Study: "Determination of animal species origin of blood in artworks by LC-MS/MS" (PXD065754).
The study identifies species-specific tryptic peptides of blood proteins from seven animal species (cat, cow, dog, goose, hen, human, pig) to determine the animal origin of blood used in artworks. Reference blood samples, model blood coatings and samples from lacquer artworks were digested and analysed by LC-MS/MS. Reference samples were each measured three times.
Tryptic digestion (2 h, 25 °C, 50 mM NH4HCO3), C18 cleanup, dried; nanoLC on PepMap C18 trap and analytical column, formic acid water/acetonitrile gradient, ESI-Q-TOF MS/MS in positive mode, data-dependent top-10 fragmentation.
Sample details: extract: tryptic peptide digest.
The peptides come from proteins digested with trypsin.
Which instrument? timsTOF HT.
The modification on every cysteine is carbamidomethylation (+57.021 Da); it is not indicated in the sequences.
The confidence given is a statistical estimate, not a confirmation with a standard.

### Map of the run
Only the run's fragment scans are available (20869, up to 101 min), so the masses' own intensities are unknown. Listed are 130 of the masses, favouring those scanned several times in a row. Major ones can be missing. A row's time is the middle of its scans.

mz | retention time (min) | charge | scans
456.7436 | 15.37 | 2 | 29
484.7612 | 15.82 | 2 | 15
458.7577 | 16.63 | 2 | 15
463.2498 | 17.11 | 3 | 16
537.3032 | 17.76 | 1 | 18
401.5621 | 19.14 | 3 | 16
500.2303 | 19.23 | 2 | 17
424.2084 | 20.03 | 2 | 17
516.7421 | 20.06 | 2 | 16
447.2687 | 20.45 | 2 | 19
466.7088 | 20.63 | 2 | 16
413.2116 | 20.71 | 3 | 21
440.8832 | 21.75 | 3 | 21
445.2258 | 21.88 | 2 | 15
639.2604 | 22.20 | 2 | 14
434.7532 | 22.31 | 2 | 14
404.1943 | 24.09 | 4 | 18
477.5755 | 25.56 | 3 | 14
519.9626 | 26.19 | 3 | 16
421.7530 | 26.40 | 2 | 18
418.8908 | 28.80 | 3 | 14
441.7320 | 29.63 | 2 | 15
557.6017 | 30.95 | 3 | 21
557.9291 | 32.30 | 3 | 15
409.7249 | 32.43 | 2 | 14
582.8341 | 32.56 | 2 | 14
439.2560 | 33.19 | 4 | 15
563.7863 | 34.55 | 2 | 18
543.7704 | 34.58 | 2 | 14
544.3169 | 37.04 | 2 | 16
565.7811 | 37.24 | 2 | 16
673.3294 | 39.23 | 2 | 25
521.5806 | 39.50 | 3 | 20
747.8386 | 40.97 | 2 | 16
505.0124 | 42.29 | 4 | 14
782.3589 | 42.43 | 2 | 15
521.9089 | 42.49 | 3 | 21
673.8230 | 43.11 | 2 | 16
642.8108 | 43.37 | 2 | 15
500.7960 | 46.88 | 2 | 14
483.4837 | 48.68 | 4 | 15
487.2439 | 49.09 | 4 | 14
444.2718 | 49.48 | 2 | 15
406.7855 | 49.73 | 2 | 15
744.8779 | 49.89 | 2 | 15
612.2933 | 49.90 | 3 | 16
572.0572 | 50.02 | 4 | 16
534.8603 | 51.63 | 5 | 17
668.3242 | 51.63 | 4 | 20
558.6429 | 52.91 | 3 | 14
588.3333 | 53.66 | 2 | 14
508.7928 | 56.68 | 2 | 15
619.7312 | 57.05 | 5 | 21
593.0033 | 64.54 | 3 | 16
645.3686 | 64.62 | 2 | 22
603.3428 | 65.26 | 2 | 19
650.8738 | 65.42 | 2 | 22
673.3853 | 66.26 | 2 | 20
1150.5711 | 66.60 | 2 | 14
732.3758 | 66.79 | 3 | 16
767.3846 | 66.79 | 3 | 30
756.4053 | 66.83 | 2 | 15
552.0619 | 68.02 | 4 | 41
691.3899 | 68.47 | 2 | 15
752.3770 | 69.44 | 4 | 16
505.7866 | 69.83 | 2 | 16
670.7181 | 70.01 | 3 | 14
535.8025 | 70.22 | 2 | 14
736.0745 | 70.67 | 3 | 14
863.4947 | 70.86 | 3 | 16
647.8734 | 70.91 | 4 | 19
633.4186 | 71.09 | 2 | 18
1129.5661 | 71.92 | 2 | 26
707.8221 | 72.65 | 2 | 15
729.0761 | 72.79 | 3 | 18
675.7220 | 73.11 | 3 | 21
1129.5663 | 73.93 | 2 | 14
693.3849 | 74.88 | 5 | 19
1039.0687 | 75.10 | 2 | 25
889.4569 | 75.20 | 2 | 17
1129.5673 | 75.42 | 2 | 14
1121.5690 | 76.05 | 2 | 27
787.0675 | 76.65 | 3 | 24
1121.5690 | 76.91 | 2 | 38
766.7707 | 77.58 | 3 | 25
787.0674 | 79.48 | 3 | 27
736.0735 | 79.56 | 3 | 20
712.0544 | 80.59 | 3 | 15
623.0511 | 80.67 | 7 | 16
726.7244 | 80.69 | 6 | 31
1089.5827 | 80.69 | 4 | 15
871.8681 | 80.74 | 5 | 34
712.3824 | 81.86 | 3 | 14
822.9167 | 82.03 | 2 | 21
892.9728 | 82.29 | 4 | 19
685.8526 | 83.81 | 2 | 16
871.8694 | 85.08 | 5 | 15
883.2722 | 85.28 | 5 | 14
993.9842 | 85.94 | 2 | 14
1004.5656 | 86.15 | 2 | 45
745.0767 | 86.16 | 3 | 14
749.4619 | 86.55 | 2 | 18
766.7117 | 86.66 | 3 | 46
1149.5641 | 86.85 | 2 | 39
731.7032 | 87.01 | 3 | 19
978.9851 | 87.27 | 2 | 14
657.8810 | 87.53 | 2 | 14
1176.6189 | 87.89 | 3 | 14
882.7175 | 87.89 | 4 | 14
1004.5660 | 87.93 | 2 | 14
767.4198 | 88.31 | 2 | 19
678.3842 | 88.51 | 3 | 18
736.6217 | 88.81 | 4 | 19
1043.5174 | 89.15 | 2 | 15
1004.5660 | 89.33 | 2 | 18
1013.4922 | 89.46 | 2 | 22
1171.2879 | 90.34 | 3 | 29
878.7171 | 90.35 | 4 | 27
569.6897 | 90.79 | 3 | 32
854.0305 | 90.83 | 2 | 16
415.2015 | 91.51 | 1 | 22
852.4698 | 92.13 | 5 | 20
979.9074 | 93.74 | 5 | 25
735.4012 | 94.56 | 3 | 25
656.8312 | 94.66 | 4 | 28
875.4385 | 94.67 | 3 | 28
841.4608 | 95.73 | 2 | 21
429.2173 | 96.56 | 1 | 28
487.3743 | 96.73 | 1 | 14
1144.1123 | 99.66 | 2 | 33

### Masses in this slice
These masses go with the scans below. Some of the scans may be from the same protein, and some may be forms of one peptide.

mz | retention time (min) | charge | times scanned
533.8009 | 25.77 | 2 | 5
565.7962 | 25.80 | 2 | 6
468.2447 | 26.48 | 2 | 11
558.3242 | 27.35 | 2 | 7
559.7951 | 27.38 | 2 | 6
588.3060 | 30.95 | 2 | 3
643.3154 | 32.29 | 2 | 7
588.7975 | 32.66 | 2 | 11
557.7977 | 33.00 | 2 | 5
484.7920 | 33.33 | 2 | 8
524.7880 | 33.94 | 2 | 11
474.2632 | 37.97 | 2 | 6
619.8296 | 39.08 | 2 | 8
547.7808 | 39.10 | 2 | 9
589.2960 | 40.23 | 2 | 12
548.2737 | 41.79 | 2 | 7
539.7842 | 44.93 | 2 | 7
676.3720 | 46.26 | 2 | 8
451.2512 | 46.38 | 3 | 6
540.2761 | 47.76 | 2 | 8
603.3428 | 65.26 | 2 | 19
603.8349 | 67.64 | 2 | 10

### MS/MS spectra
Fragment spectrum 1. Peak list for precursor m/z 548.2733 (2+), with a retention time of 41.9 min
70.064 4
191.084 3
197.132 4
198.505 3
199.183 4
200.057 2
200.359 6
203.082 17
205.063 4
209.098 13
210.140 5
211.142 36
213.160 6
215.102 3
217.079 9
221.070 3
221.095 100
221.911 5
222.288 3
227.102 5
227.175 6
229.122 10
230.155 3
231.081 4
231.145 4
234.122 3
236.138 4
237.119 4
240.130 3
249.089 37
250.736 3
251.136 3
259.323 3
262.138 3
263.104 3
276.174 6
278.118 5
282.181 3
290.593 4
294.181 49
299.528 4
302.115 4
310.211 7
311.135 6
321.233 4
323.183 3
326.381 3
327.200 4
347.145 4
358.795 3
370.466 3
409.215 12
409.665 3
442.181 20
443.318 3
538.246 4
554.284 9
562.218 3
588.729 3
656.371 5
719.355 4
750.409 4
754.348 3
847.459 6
Sequence: M[Oxidation]TPLVQ[Deamidated]DFK, high, 95%
From: Apolipoprotein A-I (A0A8B9EF00)
Annotated peaks:
  70.064 immonium P
  211.142 internal PL
  213.160 internal LV
  221.095 a2
  231.081 b2-H2O
  249.089 b2
  263.104 internal DF
  276.174 y2-H2O
  294.181 y2
  310.211 internal PLV
  409.215 y3
  538.246 y4
  554.284 internal PLVQ[Deamidated]D
  750.409 y6
  847.459 y7

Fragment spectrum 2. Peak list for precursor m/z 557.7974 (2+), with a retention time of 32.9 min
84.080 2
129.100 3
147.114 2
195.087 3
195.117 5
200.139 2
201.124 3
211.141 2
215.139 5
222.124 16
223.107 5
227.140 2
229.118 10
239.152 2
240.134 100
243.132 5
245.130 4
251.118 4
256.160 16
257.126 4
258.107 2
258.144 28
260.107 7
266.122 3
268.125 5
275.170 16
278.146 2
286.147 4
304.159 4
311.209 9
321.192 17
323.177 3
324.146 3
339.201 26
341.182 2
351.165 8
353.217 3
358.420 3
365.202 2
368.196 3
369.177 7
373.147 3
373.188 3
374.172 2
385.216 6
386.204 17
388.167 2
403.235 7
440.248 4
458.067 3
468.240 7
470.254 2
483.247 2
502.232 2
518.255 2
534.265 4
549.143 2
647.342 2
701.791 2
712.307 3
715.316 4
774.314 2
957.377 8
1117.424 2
Sequence: [Gln->pyro-Glu]-QKVELMQQK, very high, 99%
From: Apolipoprotein A-I (A0A8B9EF00)
Annotated peaks:
  84.080 immonium K-NH3
  129.100 y1-H2O
  147.114 y1
  201.124 internal VE-CO
  215.139 internal EL-CO
  222.124 b2-H2O
  223.107 b2-NH3
  229.118 internal VE
  240.134 b2
  243.132 internal EL
  245.130 internal LM
  258.144 y2-NH3
  260.107 internal MQ
  275.170 y2
  311.209 a3
  321.192 b3-H2O
  339.201 b3
  373.188 internal LMQ
  374.172 internal ELM
  385.216 y3-H2O
  386.204 y3-NH3
  403.235 y3
  440.248 a4
  468.240 b4
  502.232 internal ELMQ
  534.265 y4
  647.342 y5

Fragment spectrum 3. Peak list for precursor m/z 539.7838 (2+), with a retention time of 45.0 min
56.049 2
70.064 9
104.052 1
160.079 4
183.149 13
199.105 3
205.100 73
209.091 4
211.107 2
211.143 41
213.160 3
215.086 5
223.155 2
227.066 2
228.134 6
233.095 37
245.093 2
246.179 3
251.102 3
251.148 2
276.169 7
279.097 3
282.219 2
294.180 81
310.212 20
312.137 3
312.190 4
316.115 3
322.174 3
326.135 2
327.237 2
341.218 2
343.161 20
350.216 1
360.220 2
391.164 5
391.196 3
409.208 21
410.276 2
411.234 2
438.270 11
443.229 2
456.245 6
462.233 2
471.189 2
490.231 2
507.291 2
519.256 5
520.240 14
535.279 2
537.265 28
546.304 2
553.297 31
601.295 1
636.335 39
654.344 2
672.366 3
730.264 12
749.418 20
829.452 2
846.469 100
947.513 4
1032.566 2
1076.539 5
Sequence: MTPLVQDFK, very high, 99%
From: Apolipoprotein A-I (A0A8B9EF00)
Annotated peaks:
  70.064 immonium P
  104.052 immonium M
  183.149 internal PL-CO
  205.100 a2
  211.143 internal PL
  213.160 internal LV
  215.086 b2-H2O
  228.134 internal VQ
  233.095 b2
  276.169 y2-H2O
  294.180 y2
  310.212 internal PLV
  312.137 b3-H2O
  312.190 internal TPL
  341.218 internal LVQ
  343.161 internal VQD
  391.196 y3-H2O
  409.208 y3
  438.270 internal PLVQ
  443.229 b4
  456.245 internal LVQD
  490.231 internal VQDF
  519.256 y4-H2O
  520.240 y4-NH3
  537.265 y4
  553.297 internal PLVQD
  636.335 y5
  749.418 y6
  829.452 y7-NH3
  846.469 y7
  947.513 y8

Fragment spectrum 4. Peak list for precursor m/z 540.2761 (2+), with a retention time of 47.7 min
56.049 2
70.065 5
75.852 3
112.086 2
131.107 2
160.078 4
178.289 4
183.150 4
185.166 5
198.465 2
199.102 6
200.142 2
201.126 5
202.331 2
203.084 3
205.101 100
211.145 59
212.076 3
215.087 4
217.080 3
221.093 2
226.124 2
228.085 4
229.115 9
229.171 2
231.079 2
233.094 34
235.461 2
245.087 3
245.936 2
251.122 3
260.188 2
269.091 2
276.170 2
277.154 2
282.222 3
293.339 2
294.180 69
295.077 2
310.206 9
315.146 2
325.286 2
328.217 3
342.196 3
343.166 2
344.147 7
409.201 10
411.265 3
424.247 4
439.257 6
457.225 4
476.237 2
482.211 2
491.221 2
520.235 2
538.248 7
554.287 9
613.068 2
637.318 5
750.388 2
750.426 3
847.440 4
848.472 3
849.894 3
Compared with scan 3, this peptide measures about 0.98 Da heavier. The peaks in common include that scan's b2, y2 and y3. Shifted by that mass: that scan's y4 to 538.248, y5 to 637.318, y6 to 750.388, y7 to 847.440.
Sequence: MTPLVQ[Deamidated]DFK, very high, 99%
From: Apolipoprotein A-I (A0A8B9EF00)
Annotated peaks:
  70.065 immonium P
  205.101 a2
  215.087 b2-H2O
  229.115 internal VQ[Deamidated]
  233.094 b2
  276.170 y2-H2O
  277.154 y2-NH3
  294.180 y2
  409.201 y3
  457.225 internal LVQ[Deamidated]D
  520.235 y4-H2O
  538.248 y4
  637.318 y5
  750.388 y6
  847.440 y7

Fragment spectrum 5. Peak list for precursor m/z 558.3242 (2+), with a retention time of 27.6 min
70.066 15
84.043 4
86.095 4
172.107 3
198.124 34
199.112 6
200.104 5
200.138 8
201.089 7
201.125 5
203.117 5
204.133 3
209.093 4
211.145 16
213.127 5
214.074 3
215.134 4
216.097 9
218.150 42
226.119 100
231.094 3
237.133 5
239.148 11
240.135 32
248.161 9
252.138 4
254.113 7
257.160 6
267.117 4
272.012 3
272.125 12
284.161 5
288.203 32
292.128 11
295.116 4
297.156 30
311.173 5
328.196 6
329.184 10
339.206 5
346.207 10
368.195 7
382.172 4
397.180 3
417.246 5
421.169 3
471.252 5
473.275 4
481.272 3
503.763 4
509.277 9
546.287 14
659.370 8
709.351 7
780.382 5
Sequence: LSQKLEEIR, high, 90%
From: Apolipoprotein A-I (A0A8B9EF00)
Annotated peaks:
  86.095 immonium L/I
  201.125 b2
  288.203 y2
  311.173 b3-H2O
  329.184 b3
  417.246 y3
  546.287 y4
  659.370 y5

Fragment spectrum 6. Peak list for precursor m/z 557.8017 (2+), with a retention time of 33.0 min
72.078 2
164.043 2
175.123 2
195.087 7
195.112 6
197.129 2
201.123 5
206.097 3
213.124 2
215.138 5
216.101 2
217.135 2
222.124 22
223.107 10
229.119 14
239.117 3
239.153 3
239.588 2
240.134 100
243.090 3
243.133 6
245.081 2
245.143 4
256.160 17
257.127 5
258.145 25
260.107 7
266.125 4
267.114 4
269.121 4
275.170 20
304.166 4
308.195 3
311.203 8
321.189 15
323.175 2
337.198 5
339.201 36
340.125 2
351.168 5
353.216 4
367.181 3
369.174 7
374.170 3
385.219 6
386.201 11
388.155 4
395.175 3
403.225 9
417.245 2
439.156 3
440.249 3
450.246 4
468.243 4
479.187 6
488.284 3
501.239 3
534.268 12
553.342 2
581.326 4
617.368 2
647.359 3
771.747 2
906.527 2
Same precursor as scan 2 and at about the same time. Shared peaks include that scan's b2, b3, b4, y2, y3 and y4.
Sequence: [Gln->pyro-Glu]-QKVELMQQK, very high, 99%
From: Apolipoprotein A-I (A0A8B9EF00)
Annotated peaks:
  201.123 internal VE-CO
  215.138 internal EL-CO
  222.124 b2-H2O
  223.107 b2-NH3
  229.119 internal VE
  240.134 b2
  243.133 internal EL
  258.145 y2-NH3
  260.107 internal MQ
  275.170 y2
  311.203 a3
  321.189 b3-H2O
  339.201 b3
  374.170 internal ELM
  385.219 y3-H2O
  386.201 y3-NH3
  403.225 y3
  440.249 a4
  468.243 b4
  534.268 y4
  581.326 b5

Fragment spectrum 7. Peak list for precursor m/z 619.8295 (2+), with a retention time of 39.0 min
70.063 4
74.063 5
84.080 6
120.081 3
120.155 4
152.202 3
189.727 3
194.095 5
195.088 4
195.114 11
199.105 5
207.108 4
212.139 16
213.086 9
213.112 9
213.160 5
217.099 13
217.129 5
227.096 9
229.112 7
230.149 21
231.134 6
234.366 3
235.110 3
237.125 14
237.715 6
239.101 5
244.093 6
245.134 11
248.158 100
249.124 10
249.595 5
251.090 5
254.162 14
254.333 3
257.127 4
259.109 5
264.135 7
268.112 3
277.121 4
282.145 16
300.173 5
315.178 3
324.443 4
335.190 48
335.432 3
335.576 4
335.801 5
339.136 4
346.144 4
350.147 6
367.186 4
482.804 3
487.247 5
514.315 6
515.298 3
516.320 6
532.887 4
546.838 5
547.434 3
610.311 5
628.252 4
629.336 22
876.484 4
Sequence: RPFLDQFSTK, high, 90%
From: Apolipoprotein A-I (A0A8B9EF00)
Annotated peaks:
  70.063 immonium P
  84.080 immonium K-NH3
  120.081 immonium F
  230.149 y2-H2O
  231.134 y2-NH3
  244.093 internal DQ
  248.158 y2
  254.162 b2
  315.178 b5 2+
  335.190 y3
  487.247 b8-H2O 2+
  514.315 b4
  610.311 y5
  629.336 b5

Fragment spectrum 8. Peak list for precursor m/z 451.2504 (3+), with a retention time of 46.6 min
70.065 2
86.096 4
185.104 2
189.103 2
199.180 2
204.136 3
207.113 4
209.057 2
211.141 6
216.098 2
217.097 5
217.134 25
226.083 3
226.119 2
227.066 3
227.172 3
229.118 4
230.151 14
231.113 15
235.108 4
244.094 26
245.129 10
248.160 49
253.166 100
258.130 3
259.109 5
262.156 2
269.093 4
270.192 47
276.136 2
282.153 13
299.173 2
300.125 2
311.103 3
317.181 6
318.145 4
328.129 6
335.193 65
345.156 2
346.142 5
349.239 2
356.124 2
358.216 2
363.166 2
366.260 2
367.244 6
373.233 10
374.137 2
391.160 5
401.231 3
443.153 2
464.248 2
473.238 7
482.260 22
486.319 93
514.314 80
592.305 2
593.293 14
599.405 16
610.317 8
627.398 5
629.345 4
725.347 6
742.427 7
Against scan 7, this peptide measures about 113.08 Da heavier. The peaks in common include that scan's y2, y3 and y5. Shifted by that mass: scan 7's b2 to 367.244 (b3 here), b4 to 627.398 (b5 here), b5 to 742.427 (b6 here).
Sequence: IRPFLDQFSTK, very high, 99%
From: Apolipoprotein A-I (A0A8B9EF00)
Annotated peaks:
  70.065 immonium P
  86.096 immonium L/I
  207.113 internal FS-CO
  216.098 internal DQ-CO
  217.097 internal FS-H2O
  217.134 internal PF-CO
  229.118 internal LD
  230.151 y2-H2O
  235.108 internal FS
  244.094 internal DQ
  245.129 internal PF
  248.160 y2
  253.166 b2-NH3
  270.192 b2
  276.136 internal QF
  317.181 y3-H2O
  335.193 y3
  345.156 internal QFS-H2O
  349.239 b3-H2O
  358.216 internal PFL
  363.166 internal QFS
  367.244 b3
  391.160 internal DQF
  401.231 internal RPF
  464.248 y4-H2O
  473.238 internal PFLD
  482.260 y4
  486.319 a4
  514.314 b4
  592.305 y5-H2O
  593.293 y5-NH3
  599.405 a5
  610.317 y5
  627.398 b5
  725.347 y6
  742.427 b6

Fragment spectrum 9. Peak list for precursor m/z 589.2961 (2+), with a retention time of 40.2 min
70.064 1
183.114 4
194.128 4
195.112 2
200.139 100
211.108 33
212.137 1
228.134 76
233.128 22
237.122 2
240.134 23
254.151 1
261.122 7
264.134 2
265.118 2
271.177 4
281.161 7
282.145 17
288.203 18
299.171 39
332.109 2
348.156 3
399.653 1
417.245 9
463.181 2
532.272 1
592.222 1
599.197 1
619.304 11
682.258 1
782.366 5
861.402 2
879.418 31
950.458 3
Sequence: NLAPYSDELR, very high, 99%
From: Apolipoprotein A-I (A0A8B9EF00)
Annotated peaks:
  70.064 immonium P
  200.139 a2
  211.108 b2-NH3
  228.134 b2
  233.128 internal PY-CO
  261.122 internal PY
  271.177 a3
  281.161 b3-H2O
  282.145 b3-NH3
  288.203 y2
  299.171 b3
  332.109 internal SDE
  348.156 internal PYS
  417.245 y3
  463.181 internal PYSD
  532.272 y4
  592.222 internal PYSDE
  619.304 y5
  782.366 y6
  861.402 y7-H2O
  879.418 y7
  950.458 y8

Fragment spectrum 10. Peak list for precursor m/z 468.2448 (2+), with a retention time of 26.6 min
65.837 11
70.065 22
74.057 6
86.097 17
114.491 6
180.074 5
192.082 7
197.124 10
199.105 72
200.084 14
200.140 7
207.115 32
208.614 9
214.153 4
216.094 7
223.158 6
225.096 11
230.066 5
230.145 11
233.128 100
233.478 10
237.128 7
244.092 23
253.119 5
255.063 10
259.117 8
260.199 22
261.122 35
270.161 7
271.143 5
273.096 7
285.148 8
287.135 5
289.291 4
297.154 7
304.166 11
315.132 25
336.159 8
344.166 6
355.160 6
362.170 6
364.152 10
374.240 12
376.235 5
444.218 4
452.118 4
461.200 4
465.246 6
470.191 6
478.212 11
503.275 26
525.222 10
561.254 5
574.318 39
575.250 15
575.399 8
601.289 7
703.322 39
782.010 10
Sequence: TPYAENLK, high, 95%
From: Apolipoprotein A-I (A0A8B9EF00)
Annotated peaks:
  70.065 immonium P
  86.097 immonium L/I
  199.105 b2
  260.199 y2
  344.166 b3-H2O
  362.170 b3
  364.152 internal YAE
  374.240 y3
  461.200 internal PYAE
  503.275 y4
  574.318 y5

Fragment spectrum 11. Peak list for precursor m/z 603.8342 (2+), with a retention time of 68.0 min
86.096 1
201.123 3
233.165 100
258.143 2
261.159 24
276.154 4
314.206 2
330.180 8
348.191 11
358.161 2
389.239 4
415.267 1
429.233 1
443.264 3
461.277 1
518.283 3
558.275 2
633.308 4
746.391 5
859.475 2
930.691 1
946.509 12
Sequence: FISLLDELQ[Deamidated]K, very high, 99%
From: Apolipoprotein A-I (A0A8B9EF00)
Annotated peaks:
  86.096 immonium L/I
  201.123 internal IS
  233.165 a2
  258.143 y2-H2O
  261.159 b2
  276.154 y2
  314.206 internal ISL
  330.180 b3-H2O
  348.191 b3
  358.161 internal LDE
  389.239 y3
  429.233 internal SLLD
  443.264 b4-H2O
  461.277 b4
  518.283 y4
  633.308 y5
  746.391 y6
  859.475 y7
  946.509 y8

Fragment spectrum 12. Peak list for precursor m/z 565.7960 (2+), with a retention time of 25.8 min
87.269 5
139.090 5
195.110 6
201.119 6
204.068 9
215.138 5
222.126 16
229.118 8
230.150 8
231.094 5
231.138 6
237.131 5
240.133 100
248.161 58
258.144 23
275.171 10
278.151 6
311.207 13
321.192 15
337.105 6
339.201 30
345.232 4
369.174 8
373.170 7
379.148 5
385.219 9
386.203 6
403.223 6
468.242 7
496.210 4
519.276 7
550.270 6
Relative to scan 6, this peptide measures about 15.99 Da heavier. The peaks in common include that scan's b2, b3, b4, y2 and y3. Moved by the same mass: scan 6's y4 to 550.270.
Sequence: [Gln->pyro-Glu]-QKVELM[Oxidation]QQK, very high, 99%
From: Apolipoprotein A-I (A0A8B9EF00)
Annotated peaks:
  222.126 b2-H2O
  229.118 internal VE
  240.133 b2
  258.144 y2-NH3
  275.171 y2
  311.207 a3
  321.192 b3-H2O
  339.201 b3
  385.219 y3-H2O
  386.203 y3-NH3
  403.223 y3
  468.242 b4
  550.270 y4

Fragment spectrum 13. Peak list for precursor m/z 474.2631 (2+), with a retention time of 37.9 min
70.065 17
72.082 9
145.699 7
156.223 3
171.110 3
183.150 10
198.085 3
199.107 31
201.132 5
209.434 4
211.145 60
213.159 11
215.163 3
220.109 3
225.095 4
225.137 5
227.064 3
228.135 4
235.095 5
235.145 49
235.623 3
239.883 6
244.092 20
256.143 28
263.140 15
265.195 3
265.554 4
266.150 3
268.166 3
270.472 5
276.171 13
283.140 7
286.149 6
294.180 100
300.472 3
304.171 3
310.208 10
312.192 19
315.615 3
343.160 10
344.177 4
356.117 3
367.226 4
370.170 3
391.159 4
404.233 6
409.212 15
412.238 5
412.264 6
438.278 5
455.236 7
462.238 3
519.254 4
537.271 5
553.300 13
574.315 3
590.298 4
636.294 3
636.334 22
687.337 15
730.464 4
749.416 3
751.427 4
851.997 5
Relative to scan 3, the neutral mass is about 131.04 Da lighter. Recurring here: scan 3's y2, y3, y4, y5 and y6. Moved by the same mass: scan 3's b4 to 312.192 (b3 here).
Sequence: TPLVQDFK, very high, 98%
From: Apolipoprotein A-I (A0A8B9EF00)
Annotated peaks:
  70.065 immonium P
  72.082 immonium V
  171.110 a2
  199.107 b2
  276.171 y2-H2O
  294.180 y2
  312.192 b3
  343.160 internal VQD
  391.159 internal QDF
  409.212 y3
  519.254 y4-H2O
  537.271 y4
  553.300 internal PLVQD
  636.334 y5
  749.416 y6

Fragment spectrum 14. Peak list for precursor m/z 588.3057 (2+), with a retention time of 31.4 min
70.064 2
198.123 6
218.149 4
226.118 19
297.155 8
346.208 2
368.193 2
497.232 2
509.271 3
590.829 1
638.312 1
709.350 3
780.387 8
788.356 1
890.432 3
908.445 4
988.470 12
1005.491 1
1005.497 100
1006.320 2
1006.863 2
Sequence: GIPQAAEYQAK, very high, 99%
From: Apolipoprotein A-I (A0A8B9EF00)
Annotated peaks:
  70.064 immonium P
  198.123 internal PQ-CO
  218.149 y2
  226.118 internal PQ
  297.155 internal PQA
  346.208 y3
  368.193 internal PQAA
  497.232 internal PQAAE
  509.271 y4
  638.312 y5
  709.350 y6
  780.387 y7
  890.432 y8-H2O
  908.445 y8
  988.470 y9-NH3
  1005.497 y9

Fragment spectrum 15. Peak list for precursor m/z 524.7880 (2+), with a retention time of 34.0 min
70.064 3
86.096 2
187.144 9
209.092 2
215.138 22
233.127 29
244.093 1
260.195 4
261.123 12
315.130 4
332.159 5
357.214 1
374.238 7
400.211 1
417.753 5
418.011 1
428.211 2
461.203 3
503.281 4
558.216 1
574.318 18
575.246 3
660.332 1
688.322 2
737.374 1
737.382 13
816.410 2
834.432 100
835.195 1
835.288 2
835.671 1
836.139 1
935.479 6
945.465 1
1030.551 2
Against scan 10, this peptide measures about 113.09 Da heavier. Shared peaks include scan 10's y2, y3, y4 and y5.
Sequence: LTPYAENLK, very high, 99%
From: Apolipoprotein A-I (A0A8B9EF00)
Annotated peaks:
  70.064 immonium P
  86.096 immonium L/I
  187.144 a2
  215.138 b2
  233.127 internal PY-CO
  244.093 internal EN
  260.195 y2
  261.123 internal PY
  315.130 internal AEN
  332.159 internal PYA
  357.214 y3-NH3
  374.238 y3
  428.211 internal AENL
  461.203 internal PYAE
  503.281 y4
  574.318 y5
  575.246 internal PYAEN
  688.322 internal PYAENL
  737.382 y6
  834.432 y7
  935.479 y8

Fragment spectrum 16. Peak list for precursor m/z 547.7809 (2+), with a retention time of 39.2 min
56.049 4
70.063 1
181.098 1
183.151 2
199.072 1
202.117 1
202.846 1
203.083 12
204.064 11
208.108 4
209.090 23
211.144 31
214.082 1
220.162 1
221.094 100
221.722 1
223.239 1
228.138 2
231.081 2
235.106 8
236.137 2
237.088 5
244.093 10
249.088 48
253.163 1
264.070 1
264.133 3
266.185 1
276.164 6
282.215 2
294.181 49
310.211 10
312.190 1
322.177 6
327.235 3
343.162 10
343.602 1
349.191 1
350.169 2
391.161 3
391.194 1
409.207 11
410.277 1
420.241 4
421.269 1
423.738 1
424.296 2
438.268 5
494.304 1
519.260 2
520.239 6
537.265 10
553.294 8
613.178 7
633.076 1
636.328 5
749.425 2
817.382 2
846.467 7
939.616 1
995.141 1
Relative to scan 1, the neutral mass is about 0.98 Da lighter. Recurring here: scan 1's b2, y2 and y3. Moved by the same mass: scan 1's y4 to 537.265, y6 to 749.425, y7 to 846.467.
Sequence: M[Oxidation]TPLVQDFK, very high, 99%
From: Apolipoprotein A-I (A0A8B9EF00)
Annotated peaks:
  70.063 immonium P
  183.151 internal PL-CO
  211.144 internal PL
  221.094 a2
  231.081 b2-H2O
  244.093 internal QD
  249.088 b2
  294.181 y2
  310.211 internal PLV
  312.190 internal TPL
  343.162 internal VQD
  391.161 internal QDF
  391.194 y3-H2O
  409.207 y3
  423.738 y7 2+
  438.268 internal PLVQ
  519.260 y4-H2O
  520.239 y4-NH3
  537.265 y4
  553.294 internal PLVQD
  636.328 y5
  749.425 y6
  846.467 y7

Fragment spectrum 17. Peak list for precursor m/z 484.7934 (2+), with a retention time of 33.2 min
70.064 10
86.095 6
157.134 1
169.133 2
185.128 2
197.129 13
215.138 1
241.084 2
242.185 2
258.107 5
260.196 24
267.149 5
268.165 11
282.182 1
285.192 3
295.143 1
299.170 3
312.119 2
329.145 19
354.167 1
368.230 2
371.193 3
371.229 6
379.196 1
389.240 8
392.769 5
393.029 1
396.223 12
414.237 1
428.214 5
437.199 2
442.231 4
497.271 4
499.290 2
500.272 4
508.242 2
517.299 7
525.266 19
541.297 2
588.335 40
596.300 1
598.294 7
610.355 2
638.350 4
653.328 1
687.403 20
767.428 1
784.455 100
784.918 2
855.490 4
Sequence: LAPVAQELK, very high, 99%
From: Apolipoprotein A-I (A0A8B9EF00)
Annotated peaks:
  70.064 immonium P
  86.095 immonium L/I
  157.134 a2
  169.133 internal PV-CO
  185.128 b2
  197.129 internal PV
  242.185 y2-H2O
  258.107 internal QE
  260.196 y2
  268.165 internal APV
  282.182 b3
  299.170 internal VAQ
  329.145 internal AQE
  371.193 internal QEL
  371.229 y3-H2O
  389.240 y3
  396.223 internal PVAQ
  428.214 internal VAQE
  442.231 internal AQEL
  499.290 y4-H2O
  500.272 y4-NH3
  517.299 y4
  525.266 internal PVAQE
  588.335 y5
  638.350 internal PVAQEL
  687.403 y6
  767.428 y7-NH3
  784.455 y7
  855.490 y8

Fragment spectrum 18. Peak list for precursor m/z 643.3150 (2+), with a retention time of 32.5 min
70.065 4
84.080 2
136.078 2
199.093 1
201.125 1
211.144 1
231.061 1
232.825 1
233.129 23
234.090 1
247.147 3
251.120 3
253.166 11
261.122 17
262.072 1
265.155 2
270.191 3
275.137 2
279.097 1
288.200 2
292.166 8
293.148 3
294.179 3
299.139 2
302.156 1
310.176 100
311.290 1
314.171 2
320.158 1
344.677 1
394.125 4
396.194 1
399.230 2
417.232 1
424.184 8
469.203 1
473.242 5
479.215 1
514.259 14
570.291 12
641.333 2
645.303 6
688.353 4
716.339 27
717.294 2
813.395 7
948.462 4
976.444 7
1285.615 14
Sequence: LREDMAPYYK, very high, 99%
From: Apolipoprotein A-I (A0A8B9EF00)
Annotated peaks:
  70.065 immonium P
  84.080 immonium K-NH3
  136.078 immonium Y
  233.129 internal PY-CO
  253.166 b2-NH3
  261.122 internal PY
  270.191 b2
  292.166 y2-H2O
  293.148 y2-NH3
  310.176 y2
  399.230 b3
  424.184 internal PYY
  473.242 y3
  514.259 b4
  570.291 y4
  641.333 y5
  645.303 b5
  716.339 b6
  813.395 b7
  948.462 a8
  976.444 b8
  1285.615 precursor

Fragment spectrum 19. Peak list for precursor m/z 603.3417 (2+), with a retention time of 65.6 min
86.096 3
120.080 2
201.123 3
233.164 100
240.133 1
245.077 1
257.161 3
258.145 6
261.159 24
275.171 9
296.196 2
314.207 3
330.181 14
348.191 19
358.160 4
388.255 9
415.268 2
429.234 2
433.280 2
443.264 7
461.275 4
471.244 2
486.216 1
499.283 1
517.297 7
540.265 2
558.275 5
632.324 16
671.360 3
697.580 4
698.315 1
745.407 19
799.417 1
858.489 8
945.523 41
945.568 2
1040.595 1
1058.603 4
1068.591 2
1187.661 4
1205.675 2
Against scan 11, this peptide measures about 0.99 Da lighter. The peaks in common include that scan's b2, b3 and b4. Shifted by that mass: scan 11's y2 to 275.171, y3 to 388.255, y4 to 517.297, y5 to 632.324, y6 to 745.407.
Sequence: FISLLDELQK, very high, 99%
From: Apolipoprotein A-I (A0A8B9EF00)
Annotated peaks:
  86.096 immonium L/I
  120.080 immonium F
  201.123 internal IS
  233.164 a2
  245.077 internal DE
  257.161 y2-H2O
  258.145 y2-NH3
  261.159 b2
  275.171 y2
  296.196 internal ISL-H2O
  314.207 internal ISL
  330.181 b3-H2O
  348.191 b3
  358.160 internal LDE
  388.255 y3
  429.234 internal SLLD
  433.280 a4
  443.264 b4-H2O
  461.275 b4
  471.244 internal LLDE
  486.216 internal DELQ
  499.283 y4-H2O
  517.297 y4
  632.324 y5
  745.407 y6
  858.489 y7
  945.523 y8
  1040.595 y9-H2O
  1058.603 y9
  1205.675 precursor

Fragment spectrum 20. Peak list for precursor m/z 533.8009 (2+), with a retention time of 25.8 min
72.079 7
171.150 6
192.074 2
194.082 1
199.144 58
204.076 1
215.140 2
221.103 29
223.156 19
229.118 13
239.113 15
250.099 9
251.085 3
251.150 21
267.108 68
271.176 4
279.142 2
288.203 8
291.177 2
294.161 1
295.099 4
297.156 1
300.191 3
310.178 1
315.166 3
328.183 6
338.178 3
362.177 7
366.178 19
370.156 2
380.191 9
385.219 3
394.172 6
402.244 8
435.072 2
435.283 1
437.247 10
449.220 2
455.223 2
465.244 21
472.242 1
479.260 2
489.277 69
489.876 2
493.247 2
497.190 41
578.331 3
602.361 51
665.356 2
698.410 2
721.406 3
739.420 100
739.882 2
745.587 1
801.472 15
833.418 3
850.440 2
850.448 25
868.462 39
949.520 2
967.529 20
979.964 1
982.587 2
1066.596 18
Sequence: VVEHLSNLR, very high, 99%
From: Apolipoprotein A-I (A0A8B9EF00)
Annotated peaks:
  72.079 immonium V
  171.150 a2
  199.144 b2
  223.156 internal HL-CO
  229.118 internal VE
  239.113 internal EH-CO
  251.150 internal HL
  267.108 internal EH
  271.176 y2-NH3
  288.203 y2
  297.156 internal LSN-H2O
  300.191 a3
  310.178 b3-H2O
  315.166 internal LSN
  328.183 b3
  366.178 internal VEH
  380.191 internal EHL
  385.219 y3-NH3
  402.244 y3
  437.247 a4
  465.244 b4
  479.260 internal VEHL
  489.277 y4
  578.331 b5
  602.361 y5
  665.356 b6
  721.406 y6-H2O
  739.420 y6
  850.448 y7-H2O
  868.462 y7
  949.520 y8-H2O
  967.529 y8
  1066.596 precursor

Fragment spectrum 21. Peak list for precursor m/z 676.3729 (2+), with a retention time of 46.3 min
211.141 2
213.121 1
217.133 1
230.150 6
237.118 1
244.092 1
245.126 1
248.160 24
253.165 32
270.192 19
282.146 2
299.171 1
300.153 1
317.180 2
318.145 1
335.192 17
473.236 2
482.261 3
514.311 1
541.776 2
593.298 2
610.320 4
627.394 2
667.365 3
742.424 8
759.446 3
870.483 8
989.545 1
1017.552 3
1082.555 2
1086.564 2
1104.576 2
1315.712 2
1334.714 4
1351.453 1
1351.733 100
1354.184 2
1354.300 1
Same neutral mass as scan 8, in a different charge state and at about the same time. Recurring here: scan 8's b2, b4, b5, b6, y2, y3, y4 and y5.
Sequence: IRPFLDQFSTK, very high, 99%
From: Apolipoprotein A-I (A0A8B9EF00)
Annotated peaks:
  217.133 internal PF-CO
  230.150 y2-H2O
  244.092 internal DQ
  245.126 internal PF
  248.160 y2
  253.165 b2-NH3
  270.192 b2
  317.180 y3-H2O
  335.192 y3
  473.236 internal PFLD
  482.261 y4
  514.311 b4
  541.776 y9 2+
  593.298 y5-NH3
  610.320 y5
  627.394 b5
  667.365 precursor-H2O 2+
  742.424 b6
  870.483 b7
  1017.552 b8
  1082.555 y9
  1086.564 b9-H2O
  1104.576 b9
  1351.733 precursor

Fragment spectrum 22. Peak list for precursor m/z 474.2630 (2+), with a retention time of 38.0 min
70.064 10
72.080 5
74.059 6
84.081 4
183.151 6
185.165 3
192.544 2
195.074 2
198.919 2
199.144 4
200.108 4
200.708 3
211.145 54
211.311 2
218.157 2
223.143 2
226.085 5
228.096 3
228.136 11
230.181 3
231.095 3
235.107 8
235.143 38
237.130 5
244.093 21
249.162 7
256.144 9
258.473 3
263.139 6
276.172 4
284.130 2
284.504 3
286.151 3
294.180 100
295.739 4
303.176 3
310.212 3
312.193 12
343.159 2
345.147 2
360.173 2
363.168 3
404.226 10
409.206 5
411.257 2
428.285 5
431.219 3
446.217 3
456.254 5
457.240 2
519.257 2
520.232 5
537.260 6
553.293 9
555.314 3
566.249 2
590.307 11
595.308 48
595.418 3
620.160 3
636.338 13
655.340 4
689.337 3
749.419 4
The same precursor as scan 13 and at about the same time. The peaks in common include scan 13's b3, y2, y3, y4, y5 and y6.
Sequence: TPLVQDFK, very high, 98%
From: Apolipoprotein A-I (A0A8B9EF00)
Annotated peaks:
  70.064 immonium P
  72.080 immonium V
  74.059 a1
  84.081 immonium K-NH3
  276.172 y2-H2O
  294.180 y2
  310.212 internal PLV
  312.193 b3
  343.159 internal VQD
  409.206 y3
  411.257 b4
  519.257 y4-H2O
  520.232 y4-NH3
  537.260 y4
  553.293 internal PLVQD
  636.338 y5
  749.419 y6

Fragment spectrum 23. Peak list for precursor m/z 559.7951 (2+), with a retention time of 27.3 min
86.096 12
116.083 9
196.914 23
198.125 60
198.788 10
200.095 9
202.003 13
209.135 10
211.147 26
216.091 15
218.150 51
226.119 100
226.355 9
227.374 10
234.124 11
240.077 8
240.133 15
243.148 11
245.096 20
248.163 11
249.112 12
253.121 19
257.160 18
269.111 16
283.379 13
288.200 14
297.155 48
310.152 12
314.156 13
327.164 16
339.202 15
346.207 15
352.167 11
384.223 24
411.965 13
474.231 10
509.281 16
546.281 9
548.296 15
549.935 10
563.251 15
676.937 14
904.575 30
Compared with scan 14, the neutral mass is about 57.02 Da lighter. Recurring here: scan 14's y2, y3 and y4.
Sequence: IPQAAEYQAK, very high, 98%
From: Apolipoprotein A-I (A0A8B9EF00)
Annotated peaks:
  86.096 immonium L/I
  211.147 b2
  218.150 y2
  339.202 b3
  346.207 y3
  509.281 y4

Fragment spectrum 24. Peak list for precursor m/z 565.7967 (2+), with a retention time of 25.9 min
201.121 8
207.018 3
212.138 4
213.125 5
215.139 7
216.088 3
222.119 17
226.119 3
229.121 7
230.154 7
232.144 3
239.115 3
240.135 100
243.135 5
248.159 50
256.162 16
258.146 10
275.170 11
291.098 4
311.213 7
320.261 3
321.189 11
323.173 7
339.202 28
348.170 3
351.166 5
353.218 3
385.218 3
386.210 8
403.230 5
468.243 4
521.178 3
Same precursor as scan 12 and at about the same time. The peaks in common include that scan's b2, b3, b4, y2 and y3.
Sequence: [Gln->pyro-Glu]-QKVELM[Oxidation]QQK, very high, 99%
From: Apolipoprotein A-I (A0A8B9EF00)
Annotated peaks:
  212.138 a2
  215.139 internal EL-CO
  222.119 b2-H2O
  240.135 b2
  243.135 internal EL
  258.146 y2-NH3
  275.170 y2
  311.213 a3
  321.189 b3-H2O
  339.202 b3
  385.218 y3-H2O
  403.230 y3
  468.243 b4

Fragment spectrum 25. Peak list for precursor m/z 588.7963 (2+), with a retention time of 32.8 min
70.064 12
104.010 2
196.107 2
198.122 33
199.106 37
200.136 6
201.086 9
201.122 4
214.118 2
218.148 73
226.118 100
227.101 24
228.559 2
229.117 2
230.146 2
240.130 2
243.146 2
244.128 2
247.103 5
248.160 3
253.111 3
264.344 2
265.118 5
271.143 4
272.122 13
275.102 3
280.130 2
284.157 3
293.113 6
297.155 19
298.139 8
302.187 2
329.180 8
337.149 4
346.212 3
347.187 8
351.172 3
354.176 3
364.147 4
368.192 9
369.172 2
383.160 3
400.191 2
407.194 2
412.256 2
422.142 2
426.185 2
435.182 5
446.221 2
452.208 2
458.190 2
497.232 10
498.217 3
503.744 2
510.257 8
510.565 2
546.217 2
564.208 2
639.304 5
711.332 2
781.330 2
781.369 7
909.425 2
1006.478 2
Against scan 14, the neutral mass is about 0.98 Da heavier. Recurring here: that scan's y2. Moved by the same mass: that scan's y3 to 347.187, y4 to 510.257, y5 to 639.304, y7 to 781.369, y8 to 909.425.
Sequence: GIPQAAEYQ[Deamidated]AK, high, 95%
From: Apolipoprotein A-I (A0A8B9EF00)
Annotated peaks:
  70.064 immonium P
  201.122 y2-NH3
  218.148 y2
  272.122 internal AAE
  297.155 internal PQA
  329.180 y3-H2O
  347.187 y3
  364.147 internal AEY
  368.192 internal PQAA
  435.182 internal AAEY
  497.232 internal PQAAE
  503.744 y9 2+
  510.257 y4
  639.304 y5
  781.369 y7
  909.425 y8
  1006.478 y9

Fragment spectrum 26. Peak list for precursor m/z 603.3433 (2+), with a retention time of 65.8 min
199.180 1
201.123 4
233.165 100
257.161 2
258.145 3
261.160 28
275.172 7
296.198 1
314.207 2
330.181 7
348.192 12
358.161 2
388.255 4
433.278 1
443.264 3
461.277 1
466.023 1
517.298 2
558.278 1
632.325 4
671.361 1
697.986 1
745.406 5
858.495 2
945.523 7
The same precursor as scan 19 and at about the same time. Recurring here: that scan's b4, y2, y3, y4, y5, y6, y7 and y8.
Sequence: FISLLDELQK, very high, 99%
From: Apolipoprotein A-I (A0A8B9EF00)
Annotated peaks:
  201.123 internal IS
  233.165 a2
  257.161 y2-H2O
  258.145 y2-NH3
  261.160 b2
  275.172 y2
  296.198 internal ISL-H2O
  314.207 internal ISL
  330.181 b3-H2O
  348.192 b3
  358.161 internal LDE
  388.255 y3
  433.278 a4
  443.264 b4-H2O
  461.277 b4
  517.298 y4
  632.325 y5
  745.406 y6
  858.495 y7
  945.523 y8

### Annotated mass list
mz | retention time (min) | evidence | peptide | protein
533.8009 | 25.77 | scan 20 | VVEHLSNLR | Apolipoprotein A-I (A0A8B9EF00)
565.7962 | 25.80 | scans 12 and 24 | [Gln->pyro-Glu]-QKVELM[Oxidation]QQK | Apolipoprotein A-I (A0A8B9EF00)
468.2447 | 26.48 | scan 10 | TPYAENLK | Apolipoprotein A-I (A0A8B9EF00)
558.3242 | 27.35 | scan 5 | LSQKLEEIR | Apolipoprotein A-I (A0A8B9EF00)
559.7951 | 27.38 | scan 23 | IPQAAEYQAK | Apolipoprotein A-I (A0A8B9EF00)
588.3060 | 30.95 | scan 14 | GIPQAAEYQAK | Apolipoprotein A-I (A0A8B9EF00)
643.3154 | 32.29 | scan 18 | LREDMAPYYK | Apolipoprotein A-I (A0A8B9EF00)
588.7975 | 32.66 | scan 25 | GIPQAAEYQ[Deamidated]AK | Apolipoprotein A-I (A0A8B9EF00)
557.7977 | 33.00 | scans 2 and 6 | [Gln->pyro-Glu]-QKVELMQQK | Apolipoprotein A-I (A0A8B9EF00)
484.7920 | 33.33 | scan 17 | LAPVAQELK | Apolipoprotein A-I (A0A8B9EF00)
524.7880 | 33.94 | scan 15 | LTPYAENLK | Apolipoprotein A-I (A0A8B9EF00)
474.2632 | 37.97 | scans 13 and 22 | TPLVQDFK | Apolipoprotein A-I (A0A8B9EF00)
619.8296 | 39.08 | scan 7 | RPFLDQFSTK | Apolipoprotein A-I (A0A8B9EF00)
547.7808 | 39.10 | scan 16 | M[Oxidation]TPLVQDFK | Apolipoprotein A-I (A0A8B9EF00)
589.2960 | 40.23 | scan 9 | NLAPYSDELR | Apolipoprotein A-I (A0A8B9EF00)
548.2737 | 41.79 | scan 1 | M[Oxidation]TPLVQ[Deamidated]DFK | Apolipoprotein A-I (A0A8B9EF00)
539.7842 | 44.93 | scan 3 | MTPLVQDFK | Apolipoprotein A-I (A0A8B9EF00)
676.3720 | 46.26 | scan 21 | IRPFLDQFSTK | Apolipoprotein A-I (A0A8B9EF00)
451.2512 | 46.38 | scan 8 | IRPFLDQFSTK | Apolipoprotein A-I (A0A8B9EF00)
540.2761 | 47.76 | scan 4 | MTPLVQ[Deamidated]DFK | Apolipoprotein A-I (A0A8B9EF00)
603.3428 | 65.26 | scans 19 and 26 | FISLLDELQK | Apolipoprotein A-I (A0A8B9EF00)
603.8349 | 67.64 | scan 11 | FISLLDELQ[Deamidated]K | Apolipoprotein A-I (A0A8B9EF00)

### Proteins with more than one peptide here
- Scans 1, 2, 3, 4, 5, 6, 7, 8, 9, 10, 11, 12, 13, 14, 15, 16, 17, 18, 19, 20, 21, 22, 23, 24, 25 and 26: 15 peptides of Apolipoprotein A-I (A0A8B9EF00). These scans cover residues 89-98, 126-136, 148-156, 161-169, 191-200, 203-211, 214-233, 236-244, 247-255 and 258-267 of its 270 residues.